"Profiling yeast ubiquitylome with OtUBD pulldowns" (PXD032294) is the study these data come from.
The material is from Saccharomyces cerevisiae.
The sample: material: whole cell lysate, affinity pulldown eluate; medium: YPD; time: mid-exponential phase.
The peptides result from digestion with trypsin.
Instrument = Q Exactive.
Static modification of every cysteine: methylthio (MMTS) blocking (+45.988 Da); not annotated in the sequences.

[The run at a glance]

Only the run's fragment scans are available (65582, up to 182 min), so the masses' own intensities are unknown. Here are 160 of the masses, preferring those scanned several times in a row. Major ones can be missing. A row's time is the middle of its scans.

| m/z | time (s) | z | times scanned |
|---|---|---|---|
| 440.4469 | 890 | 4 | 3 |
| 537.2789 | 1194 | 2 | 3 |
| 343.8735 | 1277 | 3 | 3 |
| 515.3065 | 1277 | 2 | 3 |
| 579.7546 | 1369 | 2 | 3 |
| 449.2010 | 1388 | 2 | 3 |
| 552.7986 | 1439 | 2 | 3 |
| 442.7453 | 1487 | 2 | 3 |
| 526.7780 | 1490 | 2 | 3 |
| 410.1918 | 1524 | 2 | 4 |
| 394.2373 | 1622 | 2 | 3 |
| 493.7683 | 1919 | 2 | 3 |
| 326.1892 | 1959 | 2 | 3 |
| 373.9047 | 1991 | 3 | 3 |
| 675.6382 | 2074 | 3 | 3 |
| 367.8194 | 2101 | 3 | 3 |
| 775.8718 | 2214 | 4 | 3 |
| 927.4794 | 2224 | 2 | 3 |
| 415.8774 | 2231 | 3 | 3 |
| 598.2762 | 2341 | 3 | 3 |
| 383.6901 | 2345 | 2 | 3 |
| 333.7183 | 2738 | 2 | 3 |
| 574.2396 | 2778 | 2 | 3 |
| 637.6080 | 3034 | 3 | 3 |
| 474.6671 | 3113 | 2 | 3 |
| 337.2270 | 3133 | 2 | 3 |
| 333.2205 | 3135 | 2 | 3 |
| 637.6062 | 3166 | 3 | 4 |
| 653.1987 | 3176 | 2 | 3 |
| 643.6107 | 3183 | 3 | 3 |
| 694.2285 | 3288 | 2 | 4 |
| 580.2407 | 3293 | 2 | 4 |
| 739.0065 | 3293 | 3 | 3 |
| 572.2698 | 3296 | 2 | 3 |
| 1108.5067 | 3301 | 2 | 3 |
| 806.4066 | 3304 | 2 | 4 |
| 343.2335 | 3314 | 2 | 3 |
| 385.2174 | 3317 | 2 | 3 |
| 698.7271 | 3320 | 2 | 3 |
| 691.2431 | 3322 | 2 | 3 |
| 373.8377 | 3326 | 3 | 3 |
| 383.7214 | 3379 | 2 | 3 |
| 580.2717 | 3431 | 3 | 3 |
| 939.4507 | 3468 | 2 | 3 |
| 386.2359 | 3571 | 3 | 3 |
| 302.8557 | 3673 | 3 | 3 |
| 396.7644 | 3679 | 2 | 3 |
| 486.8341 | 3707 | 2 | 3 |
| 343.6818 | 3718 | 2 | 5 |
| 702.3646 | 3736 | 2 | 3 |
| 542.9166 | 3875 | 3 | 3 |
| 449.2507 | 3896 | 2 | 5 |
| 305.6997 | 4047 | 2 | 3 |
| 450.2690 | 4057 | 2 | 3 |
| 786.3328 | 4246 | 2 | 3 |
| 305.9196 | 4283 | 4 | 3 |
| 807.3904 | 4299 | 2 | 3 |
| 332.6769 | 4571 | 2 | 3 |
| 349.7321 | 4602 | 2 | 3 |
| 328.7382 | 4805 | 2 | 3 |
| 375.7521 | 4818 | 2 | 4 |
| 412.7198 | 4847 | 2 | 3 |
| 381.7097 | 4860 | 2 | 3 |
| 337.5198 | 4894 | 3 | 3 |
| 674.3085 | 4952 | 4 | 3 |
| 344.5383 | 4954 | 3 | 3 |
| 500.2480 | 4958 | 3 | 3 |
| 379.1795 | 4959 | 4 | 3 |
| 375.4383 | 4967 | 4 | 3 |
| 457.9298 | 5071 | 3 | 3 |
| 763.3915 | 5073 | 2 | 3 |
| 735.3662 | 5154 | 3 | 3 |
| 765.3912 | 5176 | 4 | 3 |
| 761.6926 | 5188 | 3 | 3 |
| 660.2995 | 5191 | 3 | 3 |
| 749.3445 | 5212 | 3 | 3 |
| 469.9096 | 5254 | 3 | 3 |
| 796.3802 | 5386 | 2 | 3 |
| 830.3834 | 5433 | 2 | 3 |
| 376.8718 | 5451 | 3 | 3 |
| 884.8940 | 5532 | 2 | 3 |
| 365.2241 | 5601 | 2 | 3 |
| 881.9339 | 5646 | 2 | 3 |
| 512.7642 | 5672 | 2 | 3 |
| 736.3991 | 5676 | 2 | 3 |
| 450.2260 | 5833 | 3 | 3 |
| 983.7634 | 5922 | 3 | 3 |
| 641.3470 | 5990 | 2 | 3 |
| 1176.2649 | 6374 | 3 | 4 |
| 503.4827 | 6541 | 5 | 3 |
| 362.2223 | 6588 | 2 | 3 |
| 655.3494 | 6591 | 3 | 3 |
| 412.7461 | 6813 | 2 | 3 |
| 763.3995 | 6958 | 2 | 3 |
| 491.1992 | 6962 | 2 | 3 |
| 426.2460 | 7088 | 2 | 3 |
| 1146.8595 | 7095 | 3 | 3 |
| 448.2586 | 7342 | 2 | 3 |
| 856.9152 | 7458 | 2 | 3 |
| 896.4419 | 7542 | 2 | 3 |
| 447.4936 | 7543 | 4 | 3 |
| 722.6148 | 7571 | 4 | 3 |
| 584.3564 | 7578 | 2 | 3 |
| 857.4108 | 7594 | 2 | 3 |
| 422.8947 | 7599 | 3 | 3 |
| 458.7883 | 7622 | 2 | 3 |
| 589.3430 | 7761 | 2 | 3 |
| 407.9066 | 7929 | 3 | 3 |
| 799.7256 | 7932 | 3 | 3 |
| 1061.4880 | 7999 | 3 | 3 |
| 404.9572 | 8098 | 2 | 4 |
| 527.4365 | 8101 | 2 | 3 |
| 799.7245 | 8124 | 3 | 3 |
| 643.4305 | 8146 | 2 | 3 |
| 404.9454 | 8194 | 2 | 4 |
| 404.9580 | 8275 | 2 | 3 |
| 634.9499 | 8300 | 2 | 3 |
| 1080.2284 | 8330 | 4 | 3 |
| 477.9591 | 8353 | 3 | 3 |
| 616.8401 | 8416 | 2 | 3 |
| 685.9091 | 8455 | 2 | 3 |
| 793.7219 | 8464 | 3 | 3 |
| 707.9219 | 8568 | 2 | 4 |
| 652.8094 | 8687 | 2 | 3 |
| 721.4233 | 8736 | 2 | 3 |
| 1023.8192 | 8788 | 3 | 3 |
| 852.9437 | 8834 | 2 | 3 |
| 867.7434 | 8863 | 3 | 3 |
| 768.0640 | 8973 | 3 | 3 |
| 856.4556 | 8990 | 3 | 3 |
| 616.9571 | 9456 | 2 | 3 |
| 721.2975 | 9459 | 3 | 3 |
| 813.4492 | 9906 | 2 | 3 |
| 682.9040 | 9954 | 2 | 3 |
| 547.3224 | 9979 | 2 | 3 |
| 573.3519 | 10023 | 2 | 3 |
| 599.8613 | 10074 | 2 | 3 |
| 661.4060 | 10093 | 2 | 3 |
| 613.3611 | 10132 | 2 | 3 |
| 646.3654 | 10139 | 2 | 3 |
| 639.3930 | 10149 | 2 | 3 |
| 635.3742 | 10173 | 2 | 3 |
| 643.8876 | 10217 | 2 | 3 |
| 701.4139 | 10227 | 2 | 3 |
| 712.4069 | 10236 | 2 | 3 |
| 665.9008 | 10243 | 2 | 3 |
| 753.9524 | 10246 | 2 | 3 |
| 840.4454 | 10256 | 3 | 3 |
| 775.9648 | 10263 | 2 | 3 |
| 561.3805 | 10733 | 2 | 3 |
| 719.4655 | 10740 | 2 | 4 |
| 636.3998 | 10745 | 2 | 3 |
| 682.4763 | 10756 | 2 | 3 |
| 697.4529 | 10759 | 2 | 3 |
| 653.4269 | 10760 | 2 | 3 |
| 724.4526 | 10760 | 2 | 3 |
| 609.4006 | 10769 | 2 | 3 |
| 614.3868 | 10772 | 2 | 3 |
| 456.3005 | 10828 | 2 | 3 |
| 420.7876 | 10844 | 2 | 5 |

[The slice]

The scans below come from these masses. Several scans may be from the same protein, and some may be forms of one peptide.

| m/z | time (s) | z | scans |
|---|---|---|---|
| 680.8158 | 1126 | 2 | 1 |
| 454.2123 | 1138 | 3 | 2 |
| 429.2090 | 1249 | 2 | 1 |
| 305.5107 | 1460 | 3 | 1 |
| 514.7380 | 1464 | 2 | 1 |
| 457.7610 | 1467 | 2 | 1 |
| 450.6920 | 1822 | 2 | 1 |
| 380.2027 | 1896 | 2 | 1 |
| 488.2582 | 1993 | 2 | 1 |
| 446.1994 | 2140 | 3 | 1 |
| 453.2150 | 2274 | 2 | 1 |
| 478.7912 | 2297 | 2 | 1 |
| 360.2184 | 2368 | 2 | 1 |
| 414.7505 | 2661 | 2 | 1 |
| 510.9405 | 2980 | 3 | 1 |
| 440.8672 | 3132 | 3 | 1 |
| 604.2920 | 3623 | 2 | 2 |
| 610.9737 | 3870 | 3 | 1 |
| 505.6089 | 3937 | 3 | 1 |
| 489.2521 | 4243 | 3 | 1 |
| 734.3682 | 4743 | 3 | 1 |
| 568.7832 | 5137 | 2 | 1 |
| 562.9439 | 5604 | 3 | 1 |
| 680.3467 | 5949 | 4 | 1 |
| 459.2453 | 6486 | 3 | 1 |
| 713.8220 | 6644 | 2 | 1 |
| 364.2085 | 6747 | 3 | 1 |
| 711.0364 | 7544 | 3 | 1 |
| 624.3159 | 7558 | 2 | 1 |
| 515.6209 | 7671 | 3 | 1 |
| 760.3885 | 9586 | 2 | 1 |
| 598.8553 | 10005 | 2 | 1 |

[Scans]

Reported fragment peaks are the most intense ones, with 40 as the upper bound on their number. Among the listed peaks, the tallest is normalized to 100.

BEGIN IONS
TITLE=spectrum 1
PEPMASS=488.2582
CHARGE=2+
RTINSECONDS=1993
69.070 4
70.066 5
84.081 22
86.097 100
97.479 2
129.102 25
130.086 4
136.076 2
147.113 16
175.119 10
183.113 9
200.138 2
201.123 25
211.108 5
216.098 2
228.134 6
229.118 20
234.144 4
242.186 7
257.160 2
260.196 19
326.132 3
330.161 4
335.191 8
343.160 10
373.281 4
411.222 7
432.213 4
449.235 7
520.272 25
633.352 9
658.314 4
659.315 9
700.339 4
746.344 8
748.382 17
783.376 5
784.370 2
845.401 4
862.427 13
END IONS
Best candidate: INDIANTSK - 99%
From: Mitochondrial import inner membrane translocase subunit TIM18 (TIM18, Q08749)
Ions assigned:
84.08	imm(K-NH3)
86.10	imm(L/I)
129.10	y1-H2O+
130.09	y1-NH3+
147.11	y1+
200.14	a2+
201.12	internal DI-CO
211.11	b2-NH3+
216.10	internal NT
228.13	b2+
229.12	internal DI
234.14	y2+
326.13	b3-NH3+
335.19	y3+
343.16	b3+
449.24	y4+
520.27	y5+
633.35	y6+
748.38	y7+
845.40	y8-NH3+
862.43	y8+

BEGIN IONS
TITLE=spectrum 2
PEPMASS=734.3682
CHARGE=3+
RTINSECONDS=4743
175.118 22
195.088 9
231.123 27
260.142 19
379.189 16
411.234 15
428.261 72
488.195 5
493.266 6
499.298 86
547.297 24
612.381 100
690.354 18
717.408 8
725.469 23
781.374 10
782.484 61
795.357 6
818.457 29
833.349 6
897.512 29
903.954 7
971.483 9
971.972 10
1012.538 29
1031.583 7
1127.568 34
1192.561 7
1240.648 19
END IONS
Best candidate: MKHGTYDKLDDDGLIAPGVR - 90%
From: DNA-directed RNA polymerase II subunit RPB2 (RPB2, P08518)
Ions assigned:
175.12	y1+
195.09	internal HG
260.14	b2+
379.19	b3-H2O+
411.23	y4-NH3+
428.26	y4+
499.30	y5+
612.38	y6+
725.47	y7+
782.48	y8+
795.36	b14++
897.51	y9+
971.48	y18++
1012.54	y10+
1127.57	y11+
1240.65	y12+

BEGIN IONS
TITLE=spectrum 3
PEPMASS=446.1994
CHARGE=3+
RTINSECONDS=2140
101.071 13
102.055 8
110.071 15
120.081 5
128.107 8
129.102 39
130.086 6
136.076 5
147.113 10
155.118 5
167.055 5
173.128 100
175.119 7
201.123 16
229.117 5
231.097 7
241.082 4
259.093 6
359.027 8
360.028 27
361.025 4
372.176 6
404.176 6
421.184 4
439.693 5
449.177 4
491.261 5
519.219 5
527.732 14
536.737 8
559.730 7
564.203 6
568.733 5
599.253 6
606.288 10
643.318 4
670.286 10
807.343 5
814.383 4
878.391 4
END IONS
Best candidate: TVEEAHDFNM[Oxidation]K - 99%
From: DNA-directed RNA polymerase II subunit RPB2 (RPB2, P08518)
Ions assigned:
102.06	imm(E)
110.07	imm(H)
120.08	imm(F)
129.10	y1-H2O+
130.09	y1-NH3+
147.11	y1+
173.13	a2+
201.12	b2+
229.12	internal VE
231.10	internal EE-CO
241.08	internal EE-H2O
259.09	internal EE
372.18	y6-CH4SO++
404.18	y6++
439.69	y7++
491.26	y4-CH4SO+
536.74	y9-CH4SO++
559.73	y9-H2O++
568.73	y9++
606.29	y5-CH4SO+
670.29	y5+
807.34	y6+
814.38	y7-CH4SO+

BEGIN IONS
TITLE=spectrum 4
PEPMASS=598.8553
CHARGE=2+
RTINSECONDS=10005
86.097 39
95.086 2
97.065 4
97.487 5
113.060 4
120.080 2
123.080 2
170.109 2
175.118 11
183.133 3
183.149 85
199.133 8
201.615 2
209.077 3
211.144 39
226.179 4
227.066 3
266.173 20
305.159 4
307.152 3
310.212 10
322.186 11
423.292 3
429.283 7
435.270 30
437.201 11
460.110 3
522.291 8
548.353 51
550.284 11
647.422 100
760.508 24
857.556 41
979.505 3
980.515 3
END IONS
Best candidate: [Gln->pyro-Glu]-QDIPIVIIFR - 99%
From: DNA-directed RNA polymerase II subunit RPB2 (RPB2, P08518)
Ions assigned:
86.10	imm(L/I)
120.08	imm(F)
175.12	y1+
183.15	internal IP-CO
211.14	internal IP
227.07	b2+
305.16	y2-NH3+
310.21	internal PIV
322.19	y2+
423.29	internal IPIV
429.28	y7++
435.27	y3+
437.20	b4+
522.29	a5+
548.35	y4+
550.28	b5+
647.42	y5+
760.51	y6+
857.56	y7+

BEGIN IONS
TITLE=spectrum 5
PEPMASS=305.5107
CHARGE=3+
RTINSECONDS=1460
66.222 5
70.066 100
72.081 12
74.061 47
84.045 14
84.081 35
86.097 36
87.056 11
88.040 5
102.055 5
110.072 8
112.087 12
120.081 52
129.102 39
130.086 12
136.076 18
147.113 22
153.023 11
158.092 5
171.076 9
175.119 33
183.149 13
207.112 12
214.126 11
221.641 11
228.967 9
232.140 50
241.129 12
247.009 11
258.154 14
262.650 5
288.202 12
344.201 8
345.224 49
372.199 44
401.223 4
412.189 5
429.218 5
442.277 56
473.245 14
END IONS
Best candidate: RTNTPIGR - 99%
From: DNA-directed RNA polymerase II subunit RPB2 (RPB2, P08518)
Ions assigned:
70.07	imm(P)
74.06	imm(T)
86.10	imm(L/I)
87.06	imm(N)
112.09	imm(R-NH3)
158.09	y1-NH3+
175.12	y1+
221.64	y4++
232.14	y2+
241.13	b2-NH3+
258.15	b2+
344.20	a3+
345.22	y3+
372.20	b3+
442.28	y4+
473.25	b4+

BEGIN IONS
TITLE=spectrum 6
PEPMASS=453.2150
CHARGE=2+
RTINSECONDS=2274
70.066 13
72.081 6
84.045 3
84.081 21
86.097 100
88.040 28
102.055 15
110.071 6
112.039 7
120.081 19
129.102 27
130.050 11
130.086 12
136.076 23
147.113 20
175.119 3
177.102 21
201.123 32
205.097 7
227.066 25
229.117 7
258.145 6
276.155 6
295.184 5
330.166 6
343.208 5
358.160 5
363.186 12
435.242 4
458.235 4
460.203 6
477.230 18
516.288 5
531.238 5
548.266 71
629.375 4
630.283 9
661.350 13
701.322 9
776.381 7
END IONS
Best candidate: [Acetyl]-SDLANSEK - 99%
From: DNA-directed RNA polymerase II subunit RPB2 (RPB2, P08518)
Ions assigned:
84.05	imm(E-H2O)
84.08	imm(K-NH3)
86.10	imm(L/I)
88.04	imm(D)
102.06	a1+
129.10	y1-H2O+
130.05	b1+
130.09	y1-NH3+
147.11	y1+
201.12	internal DL-CO
227.07	b2-H2O+
229.12	internal DL
258.15	y2-H2O+
276.16	y2+
330.17	a3+
358.16	b3+
363.19	y3+
460.20	y4-NH3+
477.23	y4+
531.24	y5-NH3+
548.27	y5+
661.35	y6+
776.38	y7+

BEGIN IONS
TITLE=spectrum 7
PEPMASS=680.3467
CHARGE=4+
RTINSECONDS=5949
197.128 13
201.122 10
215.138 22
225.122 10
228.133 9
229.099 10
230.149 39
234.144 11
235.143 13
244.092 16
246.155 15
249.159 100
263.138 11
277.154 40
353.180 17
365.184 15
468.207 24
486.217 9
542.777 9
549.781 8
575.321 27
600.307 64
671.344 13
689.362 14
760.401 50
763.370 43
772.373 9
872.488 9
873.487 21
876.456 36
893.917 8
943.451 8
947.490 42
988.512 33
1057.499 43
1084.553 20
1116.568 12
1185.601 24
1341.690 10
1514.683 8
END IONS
Best candidate: IYVTKPMVNESDGVTHALYPQEAR - 99%
From: DNA-directed RNA polymerase II subunit RPB2 (RPB2, P08518)
Ions assigned:
201.12	internal VT
229.10	internal PM
230.15	internal TK
235.14	internal YV-CO
244.09	internal NE
246.16	y2+
249.16	a2+
263.14	internal YV
277.15	b2+
542.78	y9++
600.31	y5+
671.34	y12++
763.37	y6+
772.37	y14++
876.46	y7+
893.92	y16++
943.45	y17++
947.49	y8+
1057.50	y19++
1084.55	y9+
1185.60	y10+
1341.69	y12+

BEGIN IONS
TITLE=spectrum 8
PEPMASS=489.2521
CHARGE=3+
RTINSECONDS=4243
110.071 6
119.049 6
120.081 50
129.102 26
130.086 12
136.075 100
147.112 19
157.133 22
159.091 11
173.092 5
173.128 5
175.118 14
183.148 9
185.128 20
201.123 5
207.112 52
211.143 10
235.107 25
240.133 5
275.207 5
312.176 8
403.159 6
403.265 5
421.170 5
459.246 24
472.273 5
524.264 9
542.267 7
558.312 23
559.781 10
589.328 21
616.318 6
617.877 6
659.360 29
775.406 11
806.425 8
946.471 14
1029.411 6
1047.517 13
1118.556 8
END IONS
Best candidate: YALATGNWGEQKK - 99%
From: DNA-directed RNA polymerase II subunit RPB2 (RPB2, P08518)
Ions assigned:
129.10	y1-H2O+
130.09	y1-NH3+
136.08	imm(Y)
147.11	y1+
157.13	internal AL-CO
159.09	imm(W)
173.09	internal AT
185.13	internal AL
207.11	a2+
235.11	b2+
275.21	y2+
403.27	y3+
524.26	y9++
559.78	y10++
589.33	y5+
616.32	y11++
775.41	y6+
946.47	y8+
1047.52	y9+
1118.56	y10+

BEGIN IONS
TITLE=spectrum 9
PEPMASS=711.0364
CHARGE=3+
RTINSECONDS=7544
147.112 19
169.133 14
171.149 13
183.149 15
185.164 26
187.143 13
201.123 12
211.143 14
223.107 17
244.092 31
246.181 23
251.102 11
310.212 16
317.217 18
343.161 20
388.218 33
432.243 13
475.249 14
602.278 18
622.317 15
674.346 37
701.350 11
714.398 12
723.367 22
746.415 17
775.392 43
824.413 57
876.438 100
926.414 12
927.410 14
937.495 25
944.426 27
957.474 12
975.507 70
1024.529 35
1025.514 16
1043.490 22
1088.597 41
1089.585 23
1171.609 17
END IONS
Best candidate: STENGIVDQVLVTTNQDGLK - 99%
From: DNA-directed RNA polymerase II subunit RPB2 (RPB2, P08518)
Ions assigned:
147.11	y1+
201.12	internal VT
244.09	internal EN
317.22	y3+
343.16	internal VDQ
432.24	y4+
602.28	b6+
674.35	y6+
701.35	b7+
775.39	y7+
876.44	y8+
926.41	b9-H2O+
927.41	b9-NH3+
944.43	b9+
975.51	y9+
1043.49	b10+
1088.60	y10+

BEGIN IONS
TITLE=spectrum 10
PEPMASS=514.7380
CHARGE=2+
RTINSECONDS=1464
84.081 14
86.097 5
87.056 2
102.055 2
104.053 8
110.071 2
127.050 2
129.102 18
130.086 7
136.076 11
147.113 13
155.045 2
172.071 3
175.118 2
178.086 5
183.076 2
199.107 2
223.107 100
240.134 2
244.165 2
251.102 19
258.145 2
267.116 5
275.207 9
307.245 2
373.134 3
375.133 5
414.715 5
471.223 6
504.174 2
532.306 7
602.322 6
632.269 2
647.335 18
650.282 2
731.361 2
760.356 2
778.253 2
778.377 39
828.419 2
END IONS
Best candidate: SYMDQEKK - 99%
From: DNA-directed RNA polymerase II subunit RPB2 (RPB2, P08518)
Ions assigned:
84.08	imm(K-NH3)
102.06	imm(E)
104.05	imm(M)
129.10	y1-H2O+
130.09	y1-NH3+
136.08	imm(Y)
147.11	y1+
223.11	a2+
251.10	b2+
258.15	y4-NH3++
275.21	y2+
373.13	internal DQE
375.13	internal MDQ
471.22	y7++
504.17	internal MDQE
532.31	y4+
647.34	y5+
778.38	y6+

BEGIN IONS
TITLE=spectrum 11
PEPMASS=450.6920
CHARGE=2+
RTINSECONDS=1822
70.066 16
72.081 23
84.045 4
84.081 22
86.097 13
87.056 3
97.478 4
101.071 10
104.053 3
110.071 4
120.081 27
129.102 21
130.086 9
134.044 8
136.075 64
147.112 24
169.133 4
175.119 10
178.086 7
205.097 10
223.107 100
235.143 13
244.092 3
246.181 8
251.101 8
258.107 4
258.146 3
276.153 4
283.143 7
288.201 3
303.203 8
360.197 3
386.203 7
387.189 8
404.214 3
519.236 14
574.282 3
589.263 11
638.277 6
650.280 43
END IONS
Relative to scan 10, the neutral mass is about 128.09 Da lighter. Recurring here: scan 10's b2+ and y1+. Moved by the same mass: that scan's y4+ to 404.21 (y3+ here), y5+ to 519.24 (y4+ here), y6+ to 650.28 (y5+ here).
Best candidate: SYMDQEK - 99%
From: DNA-directed RNA polymerase II subunit RPB2 (RPB2, P08518)
Ions assigned:
84.05	imm(E-H2O)
84.08	imm(K-NH3)
101.07	imm(Q)
104.05	imm(M)
129.10	y1-H2O+
130.09	y1-NH3+
136.08	imm(Y)
147.11	y1+
223.11	a2+
244.09	internal DQ
251.10	b2+
258.11	internal QE
258.15	y2-H2O+
276.15	y2+
386.20	y3-H2O+
387.19	y3-NH3+
404.21	y3+
519.24	y4+
650.28	y5+

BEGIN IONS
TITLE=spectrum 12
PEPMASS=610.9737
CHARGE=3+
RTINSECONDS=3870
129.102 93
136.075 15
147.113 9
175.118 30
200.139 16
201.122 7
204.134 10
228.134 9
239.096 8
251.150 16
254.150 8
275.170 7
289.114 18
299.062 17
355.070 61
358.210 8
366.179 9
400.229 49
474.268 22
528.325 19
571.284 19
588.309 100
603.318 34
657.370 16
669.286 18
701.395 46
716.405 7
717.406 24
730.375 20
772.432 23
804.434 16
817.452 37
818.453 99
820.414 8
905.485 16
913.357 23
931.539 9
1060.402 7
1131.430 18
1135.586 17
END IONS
Best candidate: KYGM[Oxidation]SITETFEKPQR - 99%
From: DNA-directed RNA polymerase II subunit RPB2 (RPB2, P08518)
Ions assigned:
136.08	imm(Y)
175.12	y1+
400.23	y3+
528.33	y4+
657.37	y5+
804.43	y6+
905.49	y7+

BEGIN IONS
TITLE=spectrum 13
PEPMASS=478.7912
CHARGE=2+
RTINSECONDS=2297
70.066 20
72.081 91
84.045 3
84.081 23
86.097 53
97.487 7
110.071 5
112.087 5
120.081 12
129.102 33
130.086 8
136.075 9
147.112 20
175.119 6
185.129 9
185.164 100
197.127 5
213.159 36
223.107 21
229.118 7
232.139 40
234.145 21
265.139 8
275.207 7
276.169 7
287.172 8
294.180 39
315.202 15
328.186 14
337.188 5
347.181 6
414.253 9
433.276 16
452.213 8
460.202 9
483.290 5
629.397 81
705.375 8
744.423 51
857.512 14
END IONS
Best candidate: VLDPVSAKK - 99%
From: Transaldolase (TAL1, P15019)
Ions assigned:
70.07	imm(P)
72.08	imm(V)
84.08	imm(K-NH3)
86.10	imm(L/I)
129.10	y1-H2O+
130.09	y1-NH3+
147.11	y1+
185.16	a2+
197.13	internal PV
213.16	b2+
229.12	internal LD
275.21	y2+
287.17	internal SAK
315.20	y6++
328.19	b3+
433.28	y4+
483.29	internal PVSAK
629.40	y6+
744.42	y7+
857.51	y8+

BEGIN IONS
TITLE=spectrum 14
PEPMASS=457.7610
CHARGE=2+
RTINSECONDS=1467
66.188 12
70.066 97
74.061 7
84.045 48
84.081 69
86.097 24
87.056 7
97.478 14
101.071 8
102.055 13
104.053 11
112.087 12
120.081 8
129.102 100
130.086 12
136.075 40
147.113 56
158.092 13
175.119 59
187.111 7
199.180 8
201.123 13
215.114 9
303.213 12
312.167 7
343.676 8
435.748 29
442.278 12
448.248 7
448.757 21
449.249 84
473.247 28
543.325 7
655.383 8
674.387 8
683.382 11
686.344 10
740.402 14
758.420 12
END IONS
The same neutral mass as scan 5, in a different charge state and at about the same time. Shared peaks include scan 5's b4+, y1+ and y4+.
Best candidate: RTNTPIGR - 99%
From: DNA-directed RNA polymerase II subunit RPB2 (RPB2, P08518)
Ions assigned:
70.07	imm(P)
74.06	imm(T)
86.10	imm(L/I)
87.06	imm(N)
112.09	imm(R-NH3)
158.09	y1-NH3+
175.12	y1+
215.11	y2-NH3+
442.28	y4+
448.76	precursor-H2O++
449.25	precursor-NH3++
473.25	b4+
543.33	y5+
683.38	b6+
740.40	b7+
758.42	y7+

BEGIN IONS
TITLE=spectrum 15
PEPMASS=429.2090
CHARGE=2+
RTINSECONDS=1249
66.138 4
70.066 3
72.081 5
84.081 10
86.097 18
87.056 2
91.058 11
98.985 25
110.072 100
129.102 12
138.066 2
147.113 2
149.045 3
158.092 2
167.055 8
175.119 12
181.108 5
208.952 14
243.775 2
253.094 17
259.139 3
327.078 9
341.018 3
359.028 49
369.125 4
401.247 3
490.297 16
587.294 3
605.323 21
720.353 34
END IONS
Best candidate: HDDLTTR - 99%
From: Vacuolar amino acid transporter 4 (AVT4, P50944)
Ions assigned:
86.10	imm(L/I)
110.07	imm(H)
158.09	y1-NH3+
175.12	y1+
253.09	b2+
259.14	y2-NH3+
490.30	y4+
605.32	y5+
720.35	y6+

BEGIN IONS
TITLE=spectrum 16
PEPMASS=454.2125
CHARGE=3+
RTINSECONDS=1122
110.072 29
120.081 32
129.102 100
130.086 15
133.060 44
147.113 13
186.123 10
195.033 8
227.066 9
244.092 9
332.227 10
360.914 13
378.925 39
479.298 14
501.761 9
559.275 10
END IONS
Best candidate: DQDDRDHFGKK - 99%
From: DNA-directed RNA polymerase II subunit RPB2 (RPB2, P08518)
Ions assigned:
110.07	imm(H)
120.08	imm(F)
129.10	y1-H2O+
130.09	y1-NH3+
147.11	y1+
186.12	internal GK
227.07	b2-NH3+
244.09	b2+
332.23	y3+
479.30	y4+
501.76	y8++
559.28	y9++

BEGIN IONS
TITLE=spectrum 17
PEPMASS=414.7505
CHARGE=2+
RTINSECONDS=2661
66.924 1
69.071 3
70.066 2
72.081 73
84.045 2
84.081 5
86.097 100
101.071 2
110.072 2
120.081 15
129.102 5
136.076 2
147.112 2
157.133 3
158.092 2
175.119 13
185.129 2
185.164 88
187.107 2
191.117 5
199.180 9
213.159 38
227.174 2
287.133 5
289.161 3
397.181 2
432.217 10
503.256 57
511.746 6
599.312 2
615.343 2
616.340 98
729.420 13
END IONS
Best candidate: VLIAQER - 99%
From: DNA-directed RNA polymerase II subunit RPB2 (RPB2, P08518)
Ions assigned:
72.08	imm(V)
84.05	imm(E-H2O)
86.10	imm(L/I)
101.07	imm(Q)
157.13	internal IA-CO
158.09	y1-NH3+
175.12	y1+
185.13	internal IA
185.16	a2+
199.18	internal LI-CO
213.16	b2+
227.17	internal LI
287.13	y2-NH3+
432.22	y3+
503.26	y4+
599.31	y5-NH3+
616.34	y5+
729.42	y6+

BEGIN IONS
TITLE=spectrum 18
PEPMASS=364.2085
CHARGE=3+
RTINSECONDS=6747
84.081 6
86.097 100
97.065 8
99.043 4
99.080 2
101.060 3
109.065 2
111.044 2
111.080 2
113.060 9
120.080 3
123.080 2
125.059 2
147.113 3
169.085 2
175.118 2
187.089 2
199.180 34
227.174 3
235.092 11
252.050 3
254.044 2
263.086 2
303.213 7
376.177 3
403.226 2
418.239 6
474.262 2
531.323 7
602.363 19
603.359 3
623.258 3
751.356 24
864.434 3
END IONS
Best candidate: LLLCALDRK - 99%
From: DNA-directed RNA polymerase II subunit RPB2 (RPB2, P08518)
Ions assigned:
84.08	imm(K-NH3)
86.10	imm(L/I)
147.11	y1+
199.18	a2+
227.17	b2+
235.09	internal LC-CO
263.09	internal LC
303.21	y2+
376.18	y6++
418.24	y3+
531.32	y4+
602.36	y5+
751.36	y6+
864.43	y7+

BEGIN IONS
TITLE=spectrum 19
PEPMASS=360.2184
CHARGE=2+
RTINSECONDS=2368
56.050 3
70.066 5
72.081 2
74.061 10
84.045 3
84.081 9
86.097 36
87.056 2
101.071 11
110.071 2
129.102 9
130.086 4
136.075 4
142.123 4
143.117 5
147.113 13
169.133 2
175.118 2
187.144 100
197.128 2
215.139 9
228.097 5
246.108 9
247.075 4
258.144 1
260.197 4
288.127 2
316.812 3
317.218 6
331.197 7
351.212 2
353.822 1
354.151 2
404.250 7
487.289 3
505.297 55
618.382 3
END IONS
Best candidate: TITSGLK - 99%
From: DNA-directed RNA polymerase II subunit RPB2 (RPB2, P08518)
Ions assigned:
74.06	a1+
84.08	imm(K-NH3)
86.10	imm(L/I)
129.10	y1-H2O+
130.09	y1-NH3+
147.11	y1+
187.14	a2+
197.13	b2-H2O+
215.14	b2+
228.10	internal TSG-H2O
246.11	internal TSG
258.14	internal SGL
260.20	y2+
317.22	y3+
351.21	precursor-H2O++
404.25	y4+
487.29	y5-H2O+
505.30	y5+
618.38	y6+

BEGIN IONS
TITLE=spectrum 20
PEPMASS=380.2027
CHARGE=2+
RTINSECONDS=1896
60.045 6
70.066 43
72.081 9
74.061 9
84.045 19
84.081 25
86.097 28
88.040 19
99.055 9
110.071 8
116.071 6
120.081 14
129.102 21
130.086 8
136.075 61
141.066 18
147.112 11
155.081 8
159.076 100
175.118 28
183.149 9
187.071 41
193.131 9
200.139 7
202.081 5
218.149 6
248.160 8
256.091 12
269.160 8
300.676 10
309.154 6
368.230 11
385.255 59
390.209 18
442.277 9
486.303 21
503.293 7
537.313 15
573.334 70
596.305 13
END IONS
Best candidate: DASTPLR - 99%
From: DNA-directed RNA polymerase II subunit RPB2 (RPB2, P08518)
Ions assigned:
60.05	imm(S)
70.07	imm(P)
74.06	imm(T)
86.10	imm(L/I)
88.04	a1+
159.08	a2+
175.12	y1+
187.07	b2+
256.09	b3-H2O+
368.23	y3-NH3+
385.26	y3+
486.30	y4+
573.33	y5+

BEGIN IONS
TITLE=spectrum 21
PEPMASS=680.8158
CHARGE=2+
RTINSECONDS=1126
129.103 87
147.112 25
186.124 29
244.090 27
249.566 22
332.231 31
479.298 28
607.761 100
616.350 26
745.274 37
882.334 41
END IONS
The same neutral mass as scan 16, at another charge and at about the same time. The peaks in common include scan 16's b2+, y1+, y3+ and y4+.
Best candidate: DQDDRDHFGKK - 95%
From: DNA-directed RNA polymerase II subunit RPB2 (RPB2, P08518)
Ions assigned:
129.10	y1-H2O+
147.11	y1+
186.12	internal GK
244.09	b2+
332.23	y3+
479.30	y4+
607.76	b10++
616.35	y5+
745.27	b6+
882.33	b7+

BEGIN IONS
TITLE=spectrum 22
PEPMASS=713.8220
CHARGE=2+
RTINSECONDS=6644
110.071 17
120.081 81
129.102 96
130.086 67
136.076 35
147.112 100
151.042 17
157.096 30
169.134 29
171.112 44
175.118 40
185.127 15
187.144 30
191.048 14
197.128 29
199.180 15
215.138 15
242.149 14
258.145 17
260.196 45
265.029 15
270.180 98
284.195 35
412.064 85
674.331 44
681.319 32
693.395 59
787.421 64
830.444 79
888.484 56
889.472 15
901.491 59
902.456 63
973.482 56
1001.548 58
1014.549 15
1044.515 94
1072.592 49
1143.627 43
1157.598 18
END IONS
Best candidate: DCM[Oxidation]IAHGAASFLK picked at isotope +1 - 99%
From: DNA-directed RNA polymerase II subunit RPB2 (RPB2, P08518)
Ions assigned:
110.07	imm(H)
120.08	imm(F)
129.10	y1-H2O+
130.09	y1-NH3+
147.11	y1+
260.20	y2+
265.03	b2+
412.06	b3+
681.32	precursor-CH4SO++
693.40	y7+
830.44	y8+
901.49	y9+

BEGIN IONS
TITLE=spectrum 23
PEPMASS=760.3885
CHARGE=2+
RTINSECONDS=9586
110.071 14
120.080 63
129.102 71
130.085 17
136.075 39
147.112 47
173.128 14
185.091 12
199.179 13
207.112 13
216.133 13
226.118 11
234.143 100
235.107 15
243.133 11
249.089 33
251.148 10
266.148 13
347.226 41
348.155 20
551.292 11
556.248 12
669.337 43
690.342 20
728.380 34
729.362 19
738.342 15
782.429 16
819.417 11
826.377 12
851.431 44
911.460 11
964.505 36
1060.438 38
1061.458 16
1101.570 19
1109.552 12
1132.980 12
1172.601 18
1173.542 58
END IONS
Best candidate: M[Oxidation]TVAHLIECLLSK - 99%
From: DNA-directed RNA polymerase II subunit RPB2 (RPB2, P08518)
Ions assigned:
110.07	imm(H)
129.10	y1-H2O+
130.09	y1-NH3+
147.11	y1+
185.09	b2-CH4SO+
216.13	y2-H2O+
234.14	y2+
243.13	internal IE
249.09	b2+
251.15	internal HL
347.23	y3+
348.16	b3+
551.29	y9++
556.25	b5+
669.34	b6+
728.38	precursor-CH4SO++
738.34	y6+
782.43	b7+
851.43	y7+
911.46	b8+
964.51	y8+
1060.44	b9+
1101.57	y9+
1172.60	y10+
1173.54	b10+

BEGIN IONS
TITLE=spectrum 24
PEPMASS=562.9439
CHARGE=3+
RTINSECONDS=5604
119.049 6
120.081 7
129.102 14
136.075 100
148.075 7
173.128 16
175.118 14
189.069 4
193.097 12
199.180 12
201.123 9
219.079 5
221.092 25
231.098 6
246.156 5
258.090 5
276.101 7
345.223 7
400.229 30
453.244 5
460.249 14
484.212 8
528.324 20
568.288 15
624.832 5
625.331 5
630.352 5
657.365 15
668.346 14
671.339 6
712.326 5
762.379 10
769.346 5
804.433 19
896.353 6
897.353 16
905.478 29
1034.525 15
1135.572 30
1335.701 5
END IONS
Relative to scan 12, the neutral mass is about 144.09 Da lighter. Recurring here: scan 12's y1+, y3+, y4+, y5+, y6+ and y7+.
Best candidate: YGMSITETFEKPQR - 99%
From: DNA-directed RNA polymerase II subunit RPB2 (RPB2, P08518)
Ions assigned:
120.08	imm(F)
136.08	imm(Y)
173.13	internal SI-CO
175.12	y1+
189.07	internal GM
193.10	a2+
201.12	internal SI
219.08	internal MS
221.09	b2+
231.10	internal TE
258.09	internal GMS-H2O
276.10	internal GMS
400.23	y3+
453.24	y7++
528.32	y4+
568.29	y9++
624.83	y10++
625.33	y10++ M+1
657.37	y5+
668.35	y11++
762.38	y13++
804.43	y6+
905.48	y7+
1034.53	y8+
1135.57	y9+

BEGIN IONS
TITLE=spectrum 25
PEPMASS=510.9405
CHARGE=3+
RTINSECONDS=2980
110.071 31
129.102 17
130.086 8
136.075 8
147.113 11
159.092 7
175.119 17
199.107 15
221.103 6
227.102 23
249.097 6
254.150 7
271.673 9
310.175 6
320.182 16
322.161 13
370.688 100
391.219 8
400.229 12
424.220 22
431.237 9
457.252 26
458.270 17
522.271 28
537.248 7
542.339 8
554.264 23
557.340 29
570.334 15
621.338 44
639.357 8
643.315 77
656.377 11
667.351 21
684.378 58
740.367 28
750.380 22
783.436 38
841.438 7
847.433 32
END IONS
Best candidate: RKGDINPEVSM[Oxidation]IR - 99%
From: DNA-directed RNA polymerase II subunit RPB2 (RPB2, P08518)
Ions assigned:
175.12	y1+
391.22	b7++
424.22	y7++
457.25	b4+
458.27	y4-CH4SO+
522.27	y4+
542.34	a5+
557.34	y5-CH4SO+
570.33	b5+
621.34	y5+
667.35	b6-NH3+
684.38	b6+
750.38	y6+
783.44	y7-CH4SO+
847.43	y7+

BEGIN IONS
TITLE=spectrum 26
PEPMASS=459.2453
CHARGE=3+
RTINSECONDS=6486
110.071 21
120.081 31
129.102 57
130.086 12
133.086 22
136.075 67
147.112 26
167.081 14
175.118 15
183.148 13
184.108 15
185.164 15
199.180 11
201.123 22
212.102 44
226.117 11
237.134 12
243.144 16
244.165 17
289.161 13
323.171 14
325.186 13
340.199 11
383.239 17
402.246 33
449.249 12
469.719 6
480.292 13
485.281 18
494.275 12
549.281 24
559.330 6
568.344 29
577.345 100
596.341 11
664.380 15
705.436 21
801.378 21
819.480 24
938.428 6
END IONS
Best candidate: KAFFLGYM[Oxidation]INR - 99%
From: DNA-directed RNA polymerase II subunit RPB2 (RPB2, P08518)
Ions assigned:
120.08	imm(F)
136.08	imm(Y)
175.12	y1+
289.16	y2+
402.25	y3+
485.28	y4-CH4SO+
494.28	b4+
549.28	y4+
664.38	b6+

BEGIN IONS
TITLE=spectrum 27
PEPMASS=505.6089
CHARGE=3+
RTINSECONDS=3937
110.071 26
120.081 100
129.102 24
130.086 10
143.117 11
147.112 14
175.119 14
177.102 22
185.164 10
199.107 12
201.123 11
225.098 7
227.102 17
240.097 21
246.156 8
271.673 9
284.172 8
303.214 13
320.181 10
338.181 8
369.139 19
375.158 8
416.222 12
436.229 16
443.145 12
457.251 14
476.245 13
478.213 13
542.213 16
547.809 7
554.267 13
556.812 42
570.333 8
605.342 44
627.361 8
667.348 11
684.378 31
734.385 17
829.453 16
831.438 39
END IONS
Against scan 25, this peptide measures about 15.99 Da lighter. Recurring here: that scan's b4+, b5+, b6+ and y1+. Shifted by that mass, divided by the ion's charge: that scan's y5+ to 605.34, y6+ to 734.39, y7+ to 831.44, y7++ to 416.22.
Best candidate: RKGDINPEVSMIR - 99%
From: DNA-directed RNA polymerase II subunit RPB2 (RPB2, P08518)
Ions assigned:
175.12	y1+
416.22	y7++
457.25	b4+
570.33	b5+
605.34	y5+
667.35	b6-NH3+
684.38	b6+
734.39	y6+
831.44	y7+

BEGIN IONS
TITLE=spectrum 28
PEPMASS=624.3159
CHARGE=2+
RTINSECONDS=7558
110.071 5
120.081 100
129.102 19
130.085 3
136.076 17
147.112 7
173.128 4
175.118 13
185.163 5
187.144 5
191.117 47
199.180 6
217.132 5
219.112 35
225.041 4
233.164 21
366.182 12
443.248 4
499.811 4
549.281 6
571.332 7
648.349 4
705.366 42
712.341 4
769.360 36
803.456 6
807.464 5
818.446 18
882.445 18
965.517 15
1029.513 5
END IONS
Against scan 26, this peptide measures about 128.10 Da lighter. The peaks in common include scan 26's y1+ and y4+. Moved by the same mass: scan 26's b4+ to 366.18 (b3+ here).
Best candidate: AFFLGYM[Oxidation]INR - 99%
From: DNA-directed RNA polymerase II subunit RPB2 (RPB2, P08518)
Ions assigned:
120.08	imm(F)
136.08	imm(Y)
175.12	y1+
191.12	a2+
219.11	b2+
366.18	b3+
549.28	y4+
705.37	y6-CH4SO+
712.34	y5+
769.36	y6+
818.45	y7-CH4SO+
882.45	y7+
965.52	y8-CH4SO+
1029.51	y8+

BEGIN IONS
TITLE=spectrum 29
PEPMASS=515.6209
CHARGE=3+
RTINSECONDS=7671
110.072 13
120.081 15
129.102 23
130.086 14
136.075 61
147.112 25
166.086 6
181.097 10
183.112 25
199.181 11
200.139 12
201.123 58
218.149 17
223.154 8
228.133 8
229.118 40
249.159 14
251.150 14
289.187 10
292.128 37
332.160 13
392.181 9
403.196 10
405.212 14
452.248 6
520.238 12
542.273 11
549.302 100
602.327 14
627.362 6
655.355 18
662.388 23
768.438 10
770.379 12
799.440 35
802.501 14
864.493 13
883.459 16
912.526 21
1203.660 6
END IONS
Best candidate: IDIYQIHIPYAAK - 99%
From: DNA-directed RNA polymerase II subunit RPB2 (RPB2, P08518)
Ions assigned:
110.07	imm(H)
129.10	y1-H2O+
130.09	y1-NH3+
136.08	imm(Y)
147.11	y1+
200.14	y2-H2O+
201.12	a2+
218.15	y2+
223.15	internal IH-CO
229.12	b2+
251.15	internal IH
289.19	y3+
292.13	internal YQ
332.16	internal PYA
392.18	internal DIY
403.20	internal PYAA
405.21	internal IYQ
452.25	y4+
520.24	internal DIYQ
542.27	internal YQIH
549.30	y5+
602.33	y10++
655.36	b11-H2O++
662.39	y6+
799.44	y7+
883.46	b7+
912.53	y8+
1203.66	y10+

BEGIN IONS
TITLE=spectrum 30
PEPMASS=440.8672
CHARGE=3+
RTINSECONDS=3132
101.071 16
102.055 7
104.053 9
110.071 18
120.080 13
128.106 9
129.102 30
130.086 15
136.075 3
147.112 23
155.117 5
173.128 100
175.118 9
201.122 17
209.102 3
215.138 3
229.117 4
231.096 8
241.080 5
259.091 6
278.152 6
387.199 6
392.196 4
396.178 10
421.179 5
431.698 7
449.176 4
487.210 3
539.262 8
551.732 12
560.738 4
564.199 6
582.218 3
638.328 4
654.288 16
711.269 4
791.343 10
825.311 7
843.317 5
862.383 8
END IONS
Against scan 3, this peptide measures about 16.00 Da lighter. Shared peaks include scan 3's b2+ and y1+. Moved by the same mass, divided by the ion's charge: that scan's y5+ to 654.29, y6+ to 791.34, y6++ to 396.18, y7++ to 431.70, y9++ to 560.74.
Best candidate: TVEEAHDFNMK - 99%
From: DNA-directed RNA polymerase II subunit RPB2 (RPB2, P08518)
Ions assigned:
102.06	imm(E)
104.05	imm(M)
110.07	imm(H)
120.08	imm(F)
129.10	y1-H2O+
130.09	y1-NH3+
147.11	y1+
173.13	a2+
201.12	b2+
209.10	internal AH
229.12	internal VE
231.10	internal EE-CO
241.08	internal EE-H2O
259.09	internal EE
278.15	y2+
392.20	y3+
396.18	y6++
431.70	y7++
487.21	y8-H2O++
539.26	y4+
551.73	y9-H2O++
560.74	y9++
654.29	y5+
791.34	y6+
862.38	y7+

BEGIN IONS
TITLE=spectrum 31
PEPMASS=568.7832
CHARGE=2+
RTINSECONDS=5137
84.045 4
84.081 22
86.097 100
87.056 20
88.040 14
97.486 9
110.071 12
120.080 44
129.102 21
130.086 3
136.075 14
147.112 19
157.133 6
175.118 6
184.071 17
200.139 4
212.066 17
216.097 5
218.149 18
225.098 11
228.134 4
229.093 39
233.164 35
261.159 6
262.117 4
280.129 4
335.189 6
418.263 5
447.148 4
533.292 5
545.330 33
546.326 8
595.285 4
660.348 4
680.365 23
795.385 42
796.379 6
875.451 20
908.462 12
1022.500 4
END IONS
Best candidate: NNIDFDSIAK - 99%
From: Peptide-N(4)-(N-acetyl-beta-glucosaminyl)asparagine amidase (PNG1, Q02890)
Ions assigned:
84.08	imm(K-NH3)
86.10	imm(L/I)
87.06	a1+
88.04	imm(D)
120.08	imm(F)
129.10	y1-H2O+
130.09	y1-NH3+
147.11	y1+
200.14	y2-H2O+
212.07	b2-NH3+
218.15	y2+
228.13	internal NI
229.09	b2+
418.26	y4+
533.29	y5+
680.37	y6+
795.39	y7+
908.46	y8+
1022.50	y9+

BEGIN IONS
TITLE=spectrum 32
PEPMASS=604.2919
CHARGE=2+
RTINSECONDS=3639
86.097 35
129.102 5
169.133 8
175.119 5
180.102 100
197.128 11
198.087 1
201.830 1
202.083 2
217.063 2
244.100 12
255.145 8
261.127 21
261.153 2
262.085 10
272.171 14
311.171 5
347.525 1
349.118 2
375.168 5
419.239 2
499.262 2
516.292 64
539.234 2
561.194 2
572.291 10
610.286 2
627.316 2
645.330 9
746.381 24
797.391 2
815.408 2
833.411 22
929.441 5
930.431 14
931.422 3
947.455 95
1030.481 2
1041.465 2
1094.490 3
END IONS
Best candidate: LM[Oxidation]NSTEPFPR - 99%
From: Transaldolase (TAL1, P15019)
Ions assigned:
86.10	imm(L/I)
175.12	y1+
197.13	b2-CH4SO+
202.08	internal NS
255.15	y2-NH3+
261.13	b2+
262.09	internal M[Oxidation]N
272.17	y2+
311.17	b3-CH4SO+
349.12	internal M[Oxidation]NS
375.17	b3+
419.24	y3+
499.26	y4-NH3+
516.29	y4+
539.23	y9-NH3++
572.29	precursor-CH4SO++
627.32	y5-H2O+
645.33	y5+
746.38	y6+
815.41	y7-H2O+
833.41	y7+
929.44	y8-H2O+
930.43	y8-NH3+
947.46	y8+
1094.49	y9+

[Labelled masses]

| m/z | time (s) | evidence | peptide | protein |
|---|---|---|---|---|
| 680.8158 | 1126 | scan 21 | DQDDRDHFGKK | RPB2 |
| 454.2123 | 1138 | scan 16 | DQDDRDHFGKK | RPB2 |
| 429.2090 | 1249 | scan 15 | HDDLTTR | AVT4 |
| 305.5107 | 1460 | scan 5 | RTNTPIGR | RPB2 |
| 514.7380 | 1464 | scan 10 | SYMDQEKK | RPB2 |
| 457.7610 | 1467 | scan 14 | RTNTPIGR | RPB2 |
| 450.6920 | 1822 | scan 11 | SYMDQEK | RPB2 |
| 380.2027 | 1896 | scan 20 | DASTPLR | RPB2 |
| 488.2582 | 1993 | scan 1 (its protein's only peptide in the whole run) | INDIANTSK | TIM18 (rests on one peptide) |
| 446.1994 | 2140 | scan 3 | TVEEAHDFNM[Oxidation]K | RPB2 |
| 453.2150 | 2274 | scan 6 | [Acetyl]-SDLANSEK | RPB2 |
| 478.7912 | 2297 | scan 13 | VLDPVSAKK | TAL1 |
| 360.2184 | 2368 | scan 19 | TITSGLK | RPB2 |
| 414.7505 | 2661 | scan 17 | VLIAQER | RPB2 |
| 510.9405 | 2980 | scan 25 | RKGDINPEVSM[Oxidation]IR | RPB2 |
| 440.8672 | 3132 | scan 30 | TVEEAHDFNMK | RPB2 |
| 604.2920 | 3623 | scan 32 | LM[Oxidation]NSTEPFPR | TAL1 |
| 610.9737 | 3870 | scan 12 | KYGM[Oxidation]SITETFEKPQR | RPB2 |
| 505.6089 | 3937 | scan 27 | RKGDINPEVSMIR | RPB2 |
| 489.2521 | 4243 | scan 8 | YALATGNWGEQKK | RPB2 |
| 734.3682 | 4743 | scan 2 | MKHGTYDKLDDDGLIAPGVR | RPB2 |
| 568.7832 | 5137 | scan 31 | NNIDFDSIAK | PNG1 |
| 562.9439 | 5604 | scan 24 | YGMSITETFEKPQR | RPB2 |
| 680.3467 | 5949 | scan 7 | IYVTKPMVNESDGVTHALYPQEAR | RPB2 |
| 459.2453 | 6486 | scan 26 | KAFFLGYM[Oxidation]INR | RPB2 |
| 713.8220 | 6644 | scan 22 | DCM[Oxidation]IAHGAASFLK picked at isotope +1 | RPB2 |
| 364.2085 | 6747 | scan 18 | LLLCALDRK | RPB2 |
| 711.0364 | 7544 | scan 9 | STENGIVDQVLVTTNQDGLK | RPB2 |
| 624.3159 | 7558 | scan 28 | AFFLGYM[Oxidation]INR | RPB2 |
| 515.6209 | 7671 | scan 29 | IDIYQIHIPYAAK | RPB2 |
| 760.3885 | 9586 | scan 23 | M[Oxidation]TVAHLIECLLSK | RPB2 |
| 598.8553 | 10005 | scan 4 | [Gln->pyro-Glu]-QDIPIVIIFR | RPB2 |

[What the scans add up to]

- Scans 2, 3, 4, 5, 6, 7, 8, 9, 10, 11, 12, 14, 16, 17, 18, 19, 20, 21, 22, 23, 24, 25, 26, 27, 28, 29 and 30: 23 peptides of DNA-directed RNA polymerase II subunit RPB2 (RPB2, P08518). These scans cover residues 2-9, 95-118, 211-217, 278-287, 374-404, 435-445, 452-471, 497-504, 605-617, 858-879, 885-904, 936-962, 1021-1033, 1136-1148 and 1189-1201 of its 1224 residues.
- Scans 13 and 32: 2 peptides of Transaldolase (TAL1, P15019). These scans cover residues 264-282 of its 335 residues.